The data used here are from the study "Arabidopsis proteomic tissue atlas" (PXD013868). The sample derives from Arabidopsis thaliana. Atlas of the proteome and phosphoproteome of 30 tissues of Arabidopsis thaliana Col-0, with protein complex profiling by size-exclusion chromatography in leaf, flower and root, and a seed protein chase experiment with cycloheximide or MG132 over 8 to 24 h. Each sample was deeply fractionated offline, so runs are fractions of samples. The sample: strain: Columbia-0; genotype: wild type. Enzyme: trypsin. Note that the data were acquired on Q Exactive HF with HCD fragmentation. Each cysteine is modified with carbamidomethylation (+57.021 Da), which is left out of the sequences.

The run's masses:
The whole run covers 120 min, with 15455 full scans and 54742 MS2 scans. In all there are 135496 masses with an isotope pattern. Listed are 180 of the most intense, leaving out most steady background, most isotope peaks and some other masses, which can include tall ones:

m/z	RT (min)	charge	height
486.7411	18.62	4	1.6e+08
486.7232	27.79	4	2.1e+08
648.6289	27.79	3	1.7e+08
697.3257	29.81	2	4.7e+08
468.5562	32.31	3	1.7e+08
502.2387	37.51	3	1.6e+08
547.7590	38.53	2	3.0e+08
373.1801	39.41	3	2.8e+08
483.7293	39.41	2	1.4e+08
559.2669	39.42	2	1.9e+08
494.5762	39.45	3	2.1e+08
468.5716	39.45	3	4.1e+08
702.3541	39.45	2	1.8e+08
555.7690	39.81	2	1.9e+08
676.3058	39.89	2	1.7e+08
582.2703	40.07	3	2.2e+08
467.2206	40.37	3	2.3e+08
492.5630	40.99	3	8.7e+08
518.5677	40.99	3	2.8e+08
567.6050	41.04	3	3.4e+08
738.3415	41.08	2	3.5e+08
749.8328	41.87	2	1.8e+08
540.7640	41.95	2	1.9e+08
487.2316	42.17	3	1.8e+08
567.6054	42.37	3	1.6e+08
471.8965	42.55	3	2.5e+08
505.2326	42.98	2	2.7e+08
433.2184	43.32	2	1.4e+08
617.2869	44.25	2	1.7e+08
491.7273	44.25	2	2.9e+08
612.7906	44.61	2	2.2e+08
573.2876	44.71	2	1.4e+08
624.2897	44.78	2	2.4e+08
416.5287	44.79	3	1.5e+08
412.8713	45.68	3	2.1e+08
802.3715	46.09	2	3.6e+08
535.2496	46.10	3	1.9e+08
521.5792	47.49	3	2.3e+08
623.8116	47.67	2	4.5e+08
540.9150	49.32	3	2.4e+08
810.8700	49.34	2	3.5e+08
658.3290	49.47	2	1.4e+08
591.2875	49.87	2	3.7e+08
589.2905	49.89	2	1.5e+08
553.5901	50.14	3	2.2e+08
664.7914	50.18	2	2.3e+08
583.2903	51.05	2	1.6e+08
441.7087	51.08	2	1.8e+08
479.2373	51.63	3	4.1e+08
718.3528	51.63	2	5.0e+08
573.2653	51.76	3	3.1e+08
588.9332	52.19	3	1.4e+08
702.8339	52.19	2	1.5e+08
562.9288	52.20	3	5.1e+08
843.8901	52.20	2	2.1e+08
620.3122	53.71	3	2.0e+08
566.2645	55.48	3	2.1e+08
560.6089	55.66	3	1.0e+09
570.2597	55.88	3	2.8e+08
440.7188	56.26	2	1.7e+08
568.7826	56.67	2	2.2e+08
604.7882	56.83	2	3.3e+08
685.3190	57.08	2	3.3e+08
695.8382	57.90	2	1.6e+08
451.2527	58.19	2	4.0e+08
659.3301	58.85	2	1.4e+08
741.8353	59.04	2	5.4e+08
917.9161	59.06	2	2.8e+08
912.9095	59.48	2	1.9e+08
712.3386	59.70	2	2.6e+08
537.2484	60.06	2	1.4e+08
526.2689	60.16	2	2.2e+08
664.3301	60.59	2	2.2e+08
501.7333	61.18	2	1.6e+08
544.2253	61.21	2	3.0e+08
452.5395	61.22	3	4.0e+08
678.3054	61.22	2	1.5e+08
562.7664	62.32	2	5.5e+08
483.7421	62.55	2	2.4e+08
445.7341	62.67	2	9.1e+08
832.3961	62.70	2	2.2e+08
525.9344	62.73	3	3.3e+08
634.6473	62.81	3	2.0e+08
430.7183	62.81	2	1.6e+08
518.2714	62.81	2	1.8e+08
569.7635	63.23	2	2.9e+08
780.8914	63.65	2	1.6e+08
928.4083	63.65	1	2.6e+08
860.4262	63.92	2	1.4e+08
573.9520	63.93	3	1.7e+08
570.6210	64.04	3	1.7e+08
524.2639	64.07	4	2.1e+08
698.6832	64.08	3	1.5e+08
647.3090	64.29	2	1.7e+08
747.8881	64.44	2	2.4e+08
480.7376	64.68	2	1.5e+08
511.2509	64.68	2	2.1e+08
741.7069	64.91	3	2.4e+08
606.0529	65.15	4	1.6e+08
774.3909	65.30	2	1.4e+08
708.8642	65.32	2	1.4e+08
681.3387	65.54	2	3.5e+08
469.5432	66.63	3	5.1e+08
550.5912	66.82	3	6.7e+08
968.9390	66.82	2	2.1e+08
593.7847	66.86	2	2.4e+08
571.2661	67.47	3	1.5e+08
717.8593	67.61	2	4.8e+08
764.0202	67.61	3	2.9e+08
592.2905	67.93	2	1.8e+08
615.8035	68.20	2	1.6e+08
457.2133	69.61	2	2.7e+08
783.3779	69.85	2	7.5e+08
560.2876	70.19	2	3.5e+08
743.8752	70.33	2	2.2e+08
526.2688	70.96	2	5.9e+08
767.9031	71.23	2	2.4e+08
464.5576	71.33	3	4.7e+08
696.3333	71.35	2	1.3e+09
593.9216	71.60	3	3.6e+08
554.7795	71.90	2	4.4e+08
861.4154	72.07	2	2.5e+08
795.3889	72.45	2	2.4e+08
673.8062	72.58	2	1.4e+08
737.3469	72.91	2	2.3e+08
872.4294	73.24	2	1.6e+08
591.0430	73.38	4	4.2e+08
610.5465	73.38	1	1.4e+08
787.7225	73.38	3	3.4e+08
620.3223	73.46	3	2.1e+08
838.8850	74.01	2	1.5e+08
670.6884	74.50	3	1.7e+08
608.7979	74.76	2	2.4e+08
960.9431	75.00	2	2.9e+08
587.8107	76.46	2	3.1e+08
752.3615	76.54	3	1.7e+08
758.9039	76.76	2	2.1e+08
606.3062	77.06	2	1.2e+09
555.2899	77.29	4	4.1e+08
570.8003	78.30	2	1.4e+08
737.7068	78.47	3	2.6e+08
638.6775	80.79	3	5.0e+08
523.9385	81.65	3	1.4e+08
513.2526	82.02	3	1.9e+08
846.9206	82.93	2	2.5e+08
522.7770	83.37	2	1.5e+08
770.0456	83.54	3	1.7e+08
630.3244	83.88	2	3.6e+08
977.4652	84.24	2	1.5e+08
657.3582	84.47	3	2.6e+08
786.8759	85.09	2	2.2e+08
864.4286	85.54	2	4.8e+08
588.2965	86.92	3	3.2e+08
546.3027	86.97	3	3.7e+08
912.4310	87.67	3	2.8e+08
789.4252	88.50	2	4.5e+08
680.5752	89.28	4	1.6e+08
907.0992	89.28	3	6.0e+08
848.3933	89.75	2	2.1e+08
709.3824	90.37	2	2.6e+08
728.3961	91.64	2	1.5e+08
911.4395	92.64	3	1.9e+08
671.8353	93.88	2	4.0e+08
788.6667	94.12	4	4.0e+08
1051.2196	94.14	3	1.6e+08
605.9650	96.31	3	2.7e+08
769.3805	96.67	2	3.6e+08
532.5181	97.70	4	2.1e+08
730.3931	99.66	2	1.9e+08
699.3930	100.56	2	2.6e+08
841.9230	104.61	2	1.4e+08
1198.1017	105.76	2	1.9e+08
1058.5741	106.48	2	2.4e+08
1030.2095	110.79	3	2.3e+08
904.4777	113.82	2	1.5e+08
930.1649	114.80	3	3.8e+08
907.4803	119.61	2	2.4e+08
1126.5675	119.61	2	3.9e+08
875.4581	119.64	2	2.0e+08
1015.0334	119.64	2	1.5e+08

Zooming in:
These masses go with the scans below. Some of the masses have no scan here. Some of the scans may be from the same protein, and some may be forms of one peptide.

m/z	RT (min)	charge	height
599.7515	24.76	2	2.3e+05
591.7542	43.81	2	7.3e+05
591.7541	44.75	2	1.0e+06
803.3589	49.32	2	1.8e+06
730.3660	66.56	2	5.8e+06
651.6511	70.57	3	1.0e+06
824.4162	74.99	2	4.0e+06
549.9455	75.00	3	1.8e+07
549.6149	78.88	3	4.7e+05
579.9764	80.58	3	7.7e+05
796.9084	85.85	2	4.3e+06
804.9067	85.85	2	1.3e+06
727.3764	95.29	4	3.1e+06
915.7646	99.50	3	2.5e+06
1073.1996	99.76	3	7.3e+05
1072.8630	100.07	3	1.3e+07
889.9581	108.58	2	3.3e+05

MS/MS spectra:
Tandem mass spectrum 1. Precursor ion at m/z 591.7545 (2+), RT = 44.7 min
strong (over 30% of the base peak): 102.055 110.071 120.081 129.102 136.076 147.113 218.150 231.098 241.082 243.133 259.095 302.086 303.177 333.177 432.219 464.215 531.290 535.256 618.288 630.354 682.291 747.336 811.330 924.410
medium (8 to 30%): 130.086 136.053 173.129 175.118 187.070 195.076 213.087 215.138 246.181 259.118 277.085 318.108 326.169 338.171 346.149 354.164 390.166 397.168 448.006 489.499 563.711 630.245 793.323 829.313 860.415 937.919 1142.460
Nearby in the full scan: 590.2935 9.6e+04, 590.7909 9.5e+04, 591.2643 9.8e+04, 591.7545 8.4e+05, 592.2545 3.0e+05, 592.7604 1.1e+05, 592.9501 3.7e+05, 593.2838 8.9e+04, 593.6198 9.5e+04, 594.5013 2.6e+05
Putative peptide: EEIEM(+15.99)AMDAK [very high]
Labelled peaks:
- y2, 218.150
- y5, 535.256
- y7, 811.330
- b2, 259.095
- y6, 682.291
- y1-H2O, 129.102
- a2, 231.098
- y1, 147.113
- y3, 333.177
- internal EI, 243.133
- b2-H2O, 241.082
- y8, 924.410
- a1, 102.055
- y7-CH4SO, 747.336
- y6-CH4SO, 618.288
- y4, 464.215
- internal EI-CO, 215.138
- y7-H2O, 793.323
- internal EM(+15.99), 277.085
- y8-CH4SO, 860.415
- b3-H2O, 354.164
- y1-NH3, 130.086
- internal IEM(+15.99), 390.166
- internal DA, 187.070
- b5-H2O, 630.245
- y7-H2O^2, 397.168

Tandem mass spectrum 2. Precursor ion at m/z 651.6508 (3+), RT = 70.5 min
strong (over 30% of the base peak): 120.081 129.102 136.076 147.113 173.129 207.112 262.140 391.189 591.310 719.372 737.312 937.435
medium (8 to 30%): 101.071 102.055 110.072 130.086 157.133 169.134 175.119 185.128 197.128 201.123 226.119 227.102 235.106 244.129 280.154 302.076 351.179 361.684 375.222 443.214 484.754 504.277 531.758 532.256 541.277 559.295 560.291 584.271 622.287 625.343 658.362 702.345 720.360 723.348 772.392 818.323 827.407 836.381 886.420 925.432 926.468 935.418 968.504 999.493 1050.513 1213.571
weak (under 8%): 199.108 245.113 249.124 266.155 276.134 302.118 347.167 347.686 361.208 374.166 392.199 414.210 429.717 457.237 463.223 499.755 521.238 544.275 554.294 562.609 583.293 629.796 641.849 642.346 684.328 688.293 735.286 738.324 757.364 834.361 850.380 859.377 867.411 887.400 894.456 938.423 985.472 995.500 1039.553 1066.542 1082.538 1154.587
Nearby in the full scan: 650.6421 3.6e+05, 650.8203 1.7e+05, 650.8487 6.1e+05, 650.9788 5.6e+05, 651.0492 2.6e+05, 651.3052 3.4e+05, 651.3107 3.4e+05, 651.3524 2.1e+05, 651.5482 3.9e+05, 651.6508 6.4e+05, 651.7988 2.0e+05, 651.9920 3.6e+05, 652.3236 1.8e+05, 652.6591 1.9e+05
Putative peptide: QTIPHYYLTVDTCVDK [very high]
Labelled peaks:
- imm. Y, 136.076
- y2, 262.140
- y1, 147.113
- y1-H2O, 129.102
- y6, 737.312
- y8, 937.435
- b7-H2O^2, 443.214
- b6-H2O^2, 361.684
- y7, 836.381
- imm. H, 110.072
- y2-H2O, 244.129
- b8-NH3, 999.493
- y1-NH3, 130.086
- y5, 622.287
- a1, 101.071
- b5-H2O^2, 280.154
- y9, 1050.513
- y10, 1213.571
- b6-NH3, 723.348
- y4, 521.238
- b8-H2O^2, 499.755
- y2-NH3, 245.113
- y3, 361.208
Probably co-isolated: DKNVYEIHQMCETSFQSISER (4+), giving y1 175.119, b4 457.237, y4 504.277, y5 591.310, y6 719.372

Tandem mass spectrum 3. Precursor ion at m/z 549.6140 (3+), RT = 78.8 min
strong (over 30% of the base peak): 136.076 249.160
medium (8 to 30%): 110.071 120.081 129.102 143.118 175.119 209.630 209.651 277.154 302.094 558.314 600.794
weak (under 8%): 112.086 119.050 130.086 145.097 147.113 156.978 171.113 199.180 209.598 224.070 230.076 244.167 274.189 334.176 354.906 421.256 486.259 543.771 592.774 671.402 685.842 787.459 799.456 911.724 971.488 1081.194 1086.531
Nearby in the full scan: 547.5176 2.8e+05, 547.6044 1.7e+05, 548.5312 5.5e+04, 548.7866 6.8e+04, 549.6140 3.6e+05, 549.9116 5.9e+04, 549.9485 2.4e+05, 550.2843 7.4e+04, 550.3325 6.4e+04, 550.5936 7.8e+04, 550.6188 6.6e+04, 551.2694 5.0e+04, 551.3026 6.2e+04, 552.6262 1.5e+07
Putative peptide: YLGLNDGDQLHFVR [very high]
Labelled peaks:
- imm. Y, 136.076
- a2, 249.160
- imm. F, 120.081
- b2, 277.154
- y1, 175.119
- y4, 558.314
- imm. H, 110.071
- y10^2, 600.794
- internal LG-CO, 143.118
- y12^2, 685.842
- y3, 421.256
- internal LG, 171.113
- y9, 1086.531
- y6, 799.456
- y8^2, 486.259
- b3, 334.176
- internal ND, 230.076
- y9^2, 543.771
- y5, 671.402
- y2, 274.189
- imm. R-NH3, 112.086

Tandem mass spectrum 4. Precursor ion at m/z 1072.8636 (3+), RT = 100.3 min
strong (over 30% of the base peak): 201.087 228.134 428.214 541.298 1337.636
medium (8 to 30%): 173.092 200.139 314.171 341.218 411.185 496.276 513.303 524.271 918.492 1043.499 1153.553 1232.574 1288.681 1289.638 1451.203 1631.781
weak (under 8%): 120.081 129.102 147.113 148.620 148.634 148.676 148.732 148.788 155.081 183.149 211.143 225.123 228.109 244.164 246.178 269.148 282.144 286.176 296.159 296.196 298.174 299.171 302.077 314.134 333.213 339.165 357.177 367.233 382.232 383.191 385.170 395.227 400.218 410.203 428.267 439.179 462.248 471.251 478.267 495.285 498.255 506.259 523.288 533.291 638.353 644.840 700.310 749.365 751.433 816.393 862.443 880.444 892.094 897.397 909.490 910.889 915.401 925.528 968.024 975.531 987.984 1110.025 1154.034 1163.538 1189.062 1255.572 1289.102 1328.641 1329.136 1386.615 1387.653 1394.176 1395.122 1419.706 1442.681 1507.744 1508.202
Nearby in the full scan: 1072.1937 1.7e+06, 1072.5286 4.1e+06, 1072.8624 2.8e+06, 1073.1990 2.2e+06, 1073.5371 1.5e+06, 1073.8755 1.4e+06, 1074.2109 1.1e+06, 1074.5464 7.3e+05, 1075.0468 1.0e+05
Putative peptide: AEINLPISASEDSGAKPDMPSEIISEAESVK picked at isotope +2 [very high]
Labelled peaks:
- y26^2, 1337.636
- b4, 428.214
- b5, 541.298
- b2, 201.087
- internal IN, 228.134
- a5, 513.303
- b3, 314.171
- y15, 1631.781
- y24^2, 1232.574
- b5-NH3, 524.271
- internal AK, 200.139
- b4-NH3, 411.185
- y12, 1288.681
- internal INL, 341.218
- y28^2, 1451.203
- a2, 173.092
- y22^2, 1153.553
- y26-NH3^2, 1329.136
- y7, 749.365
- y3, 333.213
- y13, 1419.706
- y27^2, 1394.176
- internal EIN, 357.177
- a4, 400.218
- y25^2, 1289.102
- internal EIN-H2O, 339.165
- y5, 533.291
- y23^2, 1189.062
- y1-H2O, 129.102
- y8, 862.443
- internal LP-CO, 183.149
- y26-H2O^2, 1328.641
- b5-H2O, 523.288
- y16^2, 880.444
- y19^2, 987.984
- internal LP, 211.143
- y21^2, 1110.025
- y9, 975.531
- internal PIS, 298.174
- y15^2, 816.393
- internal PSE, 314.134
- b7, 751.433
- y29^2, 1507.744
- a3, 286.176
- b6, 638.353
- b3-H2O, 296.159
- y28-NH3^2, 1442.681
- y2, 246.178
- b4-H2O, 410.203
- y4, 462.248
- b9, 909.490
- y1, 147.113
- y12^2, 644.840

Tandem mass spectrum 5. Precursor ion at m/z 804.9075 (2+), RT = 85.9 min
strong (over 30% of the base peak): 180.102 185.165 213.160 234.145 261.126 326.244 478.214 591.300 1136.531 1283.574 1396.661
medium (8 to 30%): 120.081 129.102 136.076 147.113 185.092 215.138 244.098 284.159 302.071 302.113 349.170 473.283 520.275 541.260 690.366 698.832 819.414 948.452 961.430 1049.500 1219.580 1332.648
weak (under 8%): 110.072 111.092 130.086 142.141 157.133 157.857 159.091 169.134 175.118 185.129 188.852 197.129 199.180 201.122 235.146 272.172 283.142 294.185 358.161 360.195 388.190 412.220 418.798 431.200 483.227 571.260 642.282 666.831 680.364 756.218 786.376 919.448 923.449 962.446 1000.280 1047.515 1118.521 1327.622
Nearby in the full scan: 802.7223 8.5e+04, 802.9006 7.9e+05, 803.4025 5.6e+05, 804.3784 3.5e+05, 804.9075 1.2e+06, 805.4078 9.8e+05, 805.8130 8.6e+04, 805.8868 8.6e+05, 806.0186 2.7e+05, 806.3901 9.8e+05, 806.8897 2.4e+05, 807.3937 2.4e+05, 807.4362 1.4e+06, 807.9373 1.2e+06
Putative peptide: LVLM(+15.99)STEEVLEDSK [very high]
Labelled peaks:
- y10, 1136.531
- a2, 185.165
- b2, 213.160
- y11, 1283.574
- y5, 591.300
- internal LM(+15.99), 261.126
- b3, 326.244
- y2, 234.145
- y12, 1396.661
- y4, 478.214
- y7, 819.414
- y9, 1049.500
- y3, 349.170
- y8, 948.452
- y1, 147.113
- y12^2, 698.832
- y12-CH4SO, 1332.648
- y6, 690.366
- y1-H2O, 129.102
- b4, 473.283
- y11^2, 642.282
- y10-H2O, 1118.521
- internal VLM(+15.99), 360.195
- y12-CH4SO^2, 666.831
- b8, 919.448
- internal EEV, 358.161
- y1-NH3, 130.086

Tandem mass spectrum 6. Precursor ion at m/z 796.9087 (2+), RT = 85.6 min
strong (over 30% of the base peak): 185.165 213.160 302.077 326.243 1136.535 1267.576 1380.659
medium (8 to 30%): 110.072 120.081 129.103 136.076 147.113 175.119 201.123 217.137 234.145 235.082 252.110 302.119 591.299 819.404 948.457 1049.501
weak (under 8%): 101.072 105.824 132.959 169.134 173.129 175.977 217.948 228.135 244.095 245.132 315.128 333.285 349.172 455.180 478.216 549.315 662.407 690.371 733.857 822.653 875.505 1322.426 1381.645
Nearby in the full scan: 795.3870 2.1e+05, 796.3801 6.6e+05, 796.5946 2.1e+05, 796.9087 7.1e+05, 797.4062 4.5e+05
Against scan 5, the neutral mass is about 16.00 Da lighter. The peaks in common include that scan's y3, y4, y5, y6, y7, y8, y9 and y10. Moved by the same mass: scan 5's y11 to 1267.576, y12 to 1380.659.
Putative peptide: LVLMSTEEVLEDSK [very high]
Labelled peaks:
- b2, 213.160
- a2, 185.165
- y10, 1136.535
- b3, 326.243
- y12, 1380.659
- y11, 1267.576
- internal LM-CO, 217.137
- y9, 1049.501
- y1-H2O, 129.103
- y5, 591.299
- y1, 147.113
- y2, 234.145
- y7, 819.404
- y8, 948.457
- internal LM, 245.132
- y6, 690.371
- y4, 478.216
- y3, 349.172

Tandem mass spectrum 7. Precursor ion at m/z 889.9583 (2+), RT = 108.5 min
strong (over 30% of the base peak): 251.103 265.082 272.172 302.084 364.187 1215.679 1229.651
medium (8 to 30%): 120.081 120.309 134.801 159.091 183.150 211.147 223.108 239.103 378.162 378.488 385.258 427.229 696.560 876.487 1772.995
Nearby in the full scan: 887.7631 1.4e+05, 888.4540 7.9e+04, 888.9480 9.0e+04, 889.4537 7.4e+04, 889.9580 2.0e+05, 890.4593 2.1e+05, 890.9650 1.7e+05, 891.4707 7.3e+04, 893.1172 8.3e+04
Putative peptide: YSSNDAIKATGFHIPR picked at isotope +2 [low]
Labelled peaks:
- y2, 272.172
- b2, 251.103
- a2, 223.108
- y3, 385.258
- imm. F, 120.081

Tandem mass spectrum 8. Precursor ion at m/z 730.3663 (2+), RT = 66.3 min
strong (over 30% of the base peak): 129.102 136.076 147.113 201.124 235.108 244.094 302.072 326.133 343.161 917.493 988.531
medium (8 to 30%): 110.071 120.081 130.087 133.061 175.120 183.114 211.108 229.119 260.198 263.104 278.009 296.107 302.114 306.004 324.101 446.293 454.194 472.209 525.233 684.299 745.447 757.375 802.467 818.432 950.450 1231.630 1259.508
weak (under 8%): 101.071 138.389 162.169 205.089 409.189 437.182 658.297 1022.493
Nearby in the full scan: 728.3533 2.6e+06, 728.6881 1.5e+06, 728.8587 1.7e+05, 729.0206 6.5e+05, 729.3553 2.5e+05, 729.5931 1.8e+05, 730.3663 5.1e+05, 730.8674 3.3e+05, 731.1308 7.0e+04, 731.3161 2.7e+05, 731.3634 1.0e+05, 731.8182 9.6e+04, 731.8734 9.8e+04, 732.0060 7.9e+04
Putative peptide: EVDQAN(+0.98)GGIESVIK [very high]
Labelled peaks:
- y9, 917.493
- a2, 201.124
- internal DQ, 244.094
- y10, 988.531
- y1-H2O, 129.102
- internal VDQ, 343.161
- b3-H2O, 326.133
- y1, 147.113
- b2, 229.119
- b2-H2O, 211.108
- y12, 1231.630
- y2, 260.198
- y8, 802.467
- b4-H2O, 454.194
- y4, 446.293
- y1-NH3, 130.087
- b5-H2O, 525.233
- b4, 472.209
- y7, 745.447
- imm. Q, 101.071

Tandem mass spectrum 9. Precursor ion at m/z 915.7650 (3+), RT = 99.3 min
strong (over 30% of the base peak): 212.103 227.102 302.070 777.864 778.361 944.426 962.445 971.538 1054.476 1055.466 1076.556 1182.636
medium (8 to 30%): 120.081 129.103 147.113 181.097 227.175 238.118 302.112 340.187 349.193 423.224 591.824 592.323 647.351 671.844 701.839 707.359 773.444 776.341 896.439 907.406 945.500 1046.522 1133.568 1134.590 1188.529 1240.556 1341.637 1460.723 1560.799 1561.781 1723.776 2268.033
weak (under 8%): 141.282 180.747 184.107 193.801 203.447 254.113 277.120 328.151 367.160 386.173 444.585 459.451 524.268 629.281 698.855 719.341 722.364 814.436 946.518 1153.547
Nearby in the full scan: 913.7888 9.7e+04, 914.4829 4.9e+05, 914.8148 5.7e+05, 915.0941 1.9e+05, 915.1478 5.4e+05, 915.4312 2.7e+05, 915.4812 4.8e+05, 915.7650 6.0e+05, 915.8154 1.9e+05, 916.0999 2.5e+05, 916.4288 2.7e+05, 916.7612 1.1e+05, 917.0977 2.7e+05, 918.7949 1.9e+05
Putative peptide: AYHEQFSVPEITTSVFEPSNMMAK picked at isotope +2 [high]
Labelled peaks:
- y7, 778.361
- y9, 1054.476
- b8, 962.445
- b8-H2O, 944.426
- y8, 907.406
- imm. F, 120.081
- y1, 147.113
- internal PEI, 340.187
- b10, 1188.529
- y1-H2O, 129.103
- y3, 349.193
- b12^2, 701.839
- b6, 776.341
- y12, 1341.637
- y10, 1153.547
- b5, 629.281

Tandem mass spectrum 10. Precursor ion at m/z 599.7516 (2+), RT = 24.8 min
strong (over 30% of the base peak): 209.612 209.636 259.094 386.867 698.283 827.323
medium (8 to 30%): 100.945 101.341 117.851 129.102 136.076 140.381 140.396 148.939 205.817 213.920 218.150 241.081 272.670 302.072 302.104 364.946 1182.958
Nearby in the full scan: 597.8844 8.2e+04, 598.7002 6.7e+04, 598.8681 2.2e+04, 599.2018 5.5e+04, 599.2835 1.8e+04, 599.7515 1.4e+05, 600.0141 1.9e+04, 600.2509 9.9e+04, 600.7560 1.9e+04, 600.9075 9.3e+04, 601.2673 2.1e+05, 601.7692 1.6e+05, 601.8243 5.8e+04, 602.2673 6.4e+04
Relative to scan 1, this peptide measures about 15.99 Da heavier. Shared peaks include scan 1's b2 and y2. Moved by the same mass: that scan's y6 to 698.283, y7 to 827.323.
Putative peptide: EEIEM(+15.99)AM(+15.99)DAK [high]
Labelled peaks:
- y7, 827.323
- b2, 259.094
- y6, 698.283
- y1-H2O, 129.102
- b2-H2O, 241.081
- y2, 218.150

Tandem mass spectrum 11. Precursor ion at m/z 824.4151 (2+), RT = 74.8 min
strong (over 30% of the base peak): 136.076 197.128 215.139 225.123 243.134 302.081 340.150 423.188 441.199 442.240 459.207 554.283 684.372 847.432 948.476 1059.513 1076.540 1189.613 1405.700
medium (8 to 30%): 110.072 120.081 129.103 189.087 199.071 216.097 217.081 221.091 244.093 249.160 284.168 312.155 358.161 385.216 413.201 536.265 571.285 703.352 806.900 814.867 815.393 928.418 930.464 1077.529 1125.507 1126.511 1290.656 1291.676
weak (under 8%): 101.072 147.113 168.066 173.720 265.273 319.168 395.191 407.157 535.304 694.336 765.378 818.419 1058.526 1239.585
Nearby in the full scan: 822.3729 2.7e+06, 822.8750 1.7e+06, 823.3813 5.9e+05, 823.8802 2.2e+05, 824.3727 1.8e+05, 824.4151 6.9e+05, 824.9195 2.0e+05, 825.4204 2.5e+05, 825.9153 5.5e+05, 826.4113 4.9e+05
Putative peptide: EIDTLQTYLEGTHK [very high]
Labelled peaks:
- y8, 948.476
- a2, 215.139
- b4-H2O, 441.199
- y9, 1076.540
- y7, 847.432
- b4, 459.207
- y9-NH3, 1059.513
- y6, 684.372
- b2-H2O, 225.123
- y4, 442.240
- y10, 1189.613
- b3-H2O, 340.150
- b5-H2O, 554.283
- imm. Y, 136.076
- y12, 1405.700
- b2, 243.134
- y5, 571.285
- b9, 1077.529
- internal DT, 217.081
- y2, 284.168
- y11, 1290.656
- y1-H2O, 129.103
- b3, 358.161
- internal DT-CO, 189.087
- y12^2, 703.352
- y3, 385.216
- y8-H2O, 930.464
- internal DT-H2O, 199.071
- imm. H, 110.072
- y1, 147.113
- imm. Q, 101.072
- y9-H2O, 1058.526
- y12-H2O^2, 694.336

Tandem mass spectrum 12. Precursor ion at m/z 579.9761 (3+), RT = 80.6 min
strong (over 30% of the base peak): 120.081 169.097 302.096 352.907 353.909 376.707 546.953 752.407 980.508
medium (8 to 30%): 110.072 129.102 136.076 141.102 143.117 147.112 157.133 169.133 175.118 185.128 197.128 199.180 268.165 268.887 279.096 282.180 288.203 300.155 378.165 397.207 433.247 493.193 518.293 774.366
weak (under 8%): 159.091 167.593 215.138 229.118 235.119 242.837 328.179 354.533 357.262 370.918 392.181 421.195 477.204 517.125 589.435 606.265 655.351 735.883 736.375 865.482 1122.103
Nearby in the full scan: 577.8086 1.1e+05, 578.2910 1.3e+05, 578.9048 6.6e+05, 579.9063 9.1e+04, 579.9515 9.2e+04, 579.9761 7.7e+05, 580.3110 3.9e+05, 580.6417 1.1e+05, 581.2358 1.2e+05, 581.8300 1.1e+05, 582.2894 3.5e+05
Putative peptide: VPALDYVDIPHTQ(+0.98)IR [very high]
Labelled peaks:
- y6, 752.407
- y14^3, 546.953
- y6^2, 376.707
- y8, 980.508
- imm. Y, 136.076
- a2, 169.133
- y1, 175.118
- y7^2, 433.247
- internal PALD, 397.207
- y4, 518.293
- internal PAL, 282.180
- y2, 288.203
- b2, 197.128
- internal DYVD, 493.193
- b3, 268.165
- imm. H, 110.072
- internal DYV, 378.165
- internal ALD, 300.155
- y5^2, 328.179
- y7, 865.482
- internal LDY, 392.181
- y5, 655.351
- y12^2, 735.883

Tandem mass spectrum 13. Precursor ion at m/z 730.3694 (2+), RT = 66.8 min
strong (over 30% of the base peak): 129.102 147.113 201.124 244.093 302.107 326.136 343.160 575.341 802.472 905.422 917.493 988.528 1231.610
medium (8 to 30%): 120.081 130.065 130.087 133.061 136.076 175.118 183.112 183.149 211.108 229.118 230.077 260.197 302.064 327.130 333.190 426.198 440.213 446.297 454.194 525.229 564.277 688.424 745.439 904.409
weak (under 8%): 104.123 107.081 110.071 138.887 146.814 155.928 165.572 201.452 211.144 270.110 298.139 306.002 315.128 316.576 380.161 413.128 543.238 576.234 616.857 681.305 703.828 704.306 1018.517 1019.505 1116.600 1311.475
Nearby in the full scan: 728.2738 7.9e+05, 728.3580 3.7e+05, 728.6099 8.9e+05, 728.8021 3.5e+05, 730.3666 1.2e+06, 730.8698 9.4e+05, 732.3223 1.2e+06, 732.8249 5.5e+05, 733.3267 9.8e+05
The same precursor as scan 8. The peaks in common include scan 8's y1, y2, y4, y7, y8, y9, y10 and y12.
Putative peptide: EVDQAN(+0.98)GGIESVIK [very high]
Labelled peaks:
- y9, 917.493
- y10, 988.528
- a2, 201.124
- internal DQ, 244.093
- y8, 802.472
- b3-H2O, 326.136
- y12, 1231.610
- internal VDQ, 343.160
- y1, 147.113
- y5, 575.341
- y1-H2O, 129.102
- b4-H2O, 454.194
- b2-H2O, 211.108
- y4, 446.297
- y2, 260.197
- internal N(+0.98)GG, 230.077
- y7, 745.439
- y1-NH3, 130.087
- b5-H2O, 525.229
- b2, 229.118
- y6, 688.424
- y11, 1116.600
- b5, 543.238
- internal DQA, 315.128

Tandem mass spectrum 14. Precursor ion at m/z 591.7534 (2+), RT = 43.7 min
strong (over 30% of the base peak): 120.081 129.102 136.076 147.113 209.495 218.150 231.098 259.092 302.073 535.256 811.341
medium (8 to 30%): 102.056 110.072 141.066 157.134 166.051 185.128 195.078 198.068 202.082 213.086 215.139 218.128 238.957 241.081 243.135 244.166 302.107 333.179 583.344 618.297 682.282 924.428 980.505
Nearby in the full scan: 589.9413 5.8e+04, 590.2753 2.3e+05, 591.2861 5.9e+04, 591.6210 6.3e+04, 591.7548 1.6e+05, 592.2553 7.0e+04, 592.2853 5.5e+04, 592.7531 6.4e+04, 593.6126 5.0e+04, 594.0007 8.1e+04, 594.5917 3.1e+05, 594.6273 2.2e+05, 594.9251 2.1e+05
Same precursor as scan 1. Shared peaks include scan 1's b2, y1, y2, y3, y5, y6, y7 and y8.
Putative peptide: EEIEM(+15.99)AMDAK [very high]
Labelled peaks:
- y1-H2O, 129.102
- y2, 218.150
- y1, 147.113
- b2, 259.092
- y5, 535.256
- y7, 811.341
- a2, 231.098
- y3, 333.179
- b2-H2O, 241.081
- y6, 682.282
- y6-CH4SO, 618.297
- y8, 924.428
- a1, 102.056

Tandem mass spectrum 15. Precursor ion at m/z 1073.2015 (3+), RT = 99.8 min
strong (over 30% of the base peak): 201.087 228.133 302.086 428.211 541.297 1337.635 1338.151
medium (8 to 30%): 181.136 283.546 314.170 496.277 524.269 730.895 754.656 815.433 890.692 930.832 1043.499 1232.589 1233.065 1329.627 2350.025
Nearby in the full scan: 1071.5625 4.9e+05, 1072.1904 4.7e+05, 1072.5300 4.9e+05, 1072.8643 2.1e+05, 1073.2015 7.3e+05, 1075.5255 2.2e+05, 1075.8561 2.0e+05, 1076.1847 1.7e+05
Putative peptide: AEINLPISASEDSGAKPDMPSEIISEAESVK picked at isotope +3 [low]
Labelled peaks:
- b4, 428.211
- b5, 541.297
- y26^2, 1337.635
- internal IN, 228.133
- b2, 201.087
- b5-NH3, 524.269
- b3, 314.170

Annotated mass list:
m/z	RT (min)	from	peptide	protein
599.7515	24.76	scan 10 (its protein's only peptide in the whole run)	EEIEM(+15.99)AM(+15.99)DAK	EML (rests on one peptide)
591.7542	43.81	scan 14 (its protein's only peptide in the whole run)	EEIEM(+15.99)AMDAK	EML (rests on one peptide)
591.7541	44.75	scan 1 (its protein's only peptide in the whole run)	EEIEM(+15.99)AMDAK	EML (rests on one peptide)
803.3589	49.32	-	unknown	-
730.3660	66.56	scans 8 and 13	EVDQAN(+0.98)GGIESVIK	MIC60
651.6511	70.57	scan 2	QTIPHYYLTVDTCVDK	At3g13930 (or a close relative)
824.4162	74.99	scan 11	EIDTLQTYLEGTHK	MIC60
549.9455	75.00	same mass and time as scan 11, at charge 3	EIDTLQTYLEGTHK	MIC60
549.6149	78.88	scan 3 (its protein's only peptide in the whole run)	YLGLNDGDQLHFVR	hypothetical protein (A0A384L1W1) (rests on one peptide)
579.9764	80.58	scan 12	VPALDYVDIPHTQ(+0.98)IR	At3g13930
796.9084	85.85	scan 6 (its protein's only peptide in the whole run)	LVLMSTEEVLEDSK	Ubiquitin-like domain-containing protein (A0A5S9YEY4) (rests on one peptide)
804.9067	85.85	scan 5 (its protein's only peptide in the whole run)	LVLM(+15.99)STEEVLEDSK	Ubiquitin-like domain-containing protein (A0A5S9YEY4) (rests on one peptide)
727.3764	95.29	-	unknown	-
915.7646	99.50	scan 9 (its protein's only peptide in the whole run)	AYHEQFSVPEITTSVFEPSNMMAK picked at isotope +2	TUBA1 (rests on one peptide)
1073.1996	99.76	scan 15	AEINLPISASEDSGAKPDMPSEIISEAESVK picked at isotope +3 (uncertain)	MIC60, if the peptide is right
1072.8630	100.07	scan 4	AEINLPISASEDSGAKPDMPSEIISEAESVK picked at isotope +2	MIC60
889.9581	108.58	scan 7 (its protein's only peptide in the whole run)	YSSNDAIKATGFHIPR picked at isotope +2 (uncertain)	OFUT16, if the peptide is right (rests on one peptide)

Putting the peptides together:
- Scans 2 and 12: 2 peptides of Dihydrolipoyllysine-residue acetyltransferase component 2 of pyruvate dehydrogenase complex, mitochondrial (At3g13930, Q8RWN9). These scans cover residues 304-318 and 330-345 of its 539 residues. 1 of the peptides could also come from a close relative.
- Scans 4, 8, 11 and 13: 3 peptides of MICOS complex subunit MIC60, mitochondrial (MIC60, Q9ASV5). These scans cover residues 192-222, 497-510 and 576-589 of its 650 residues. Scan 15 may belong here too.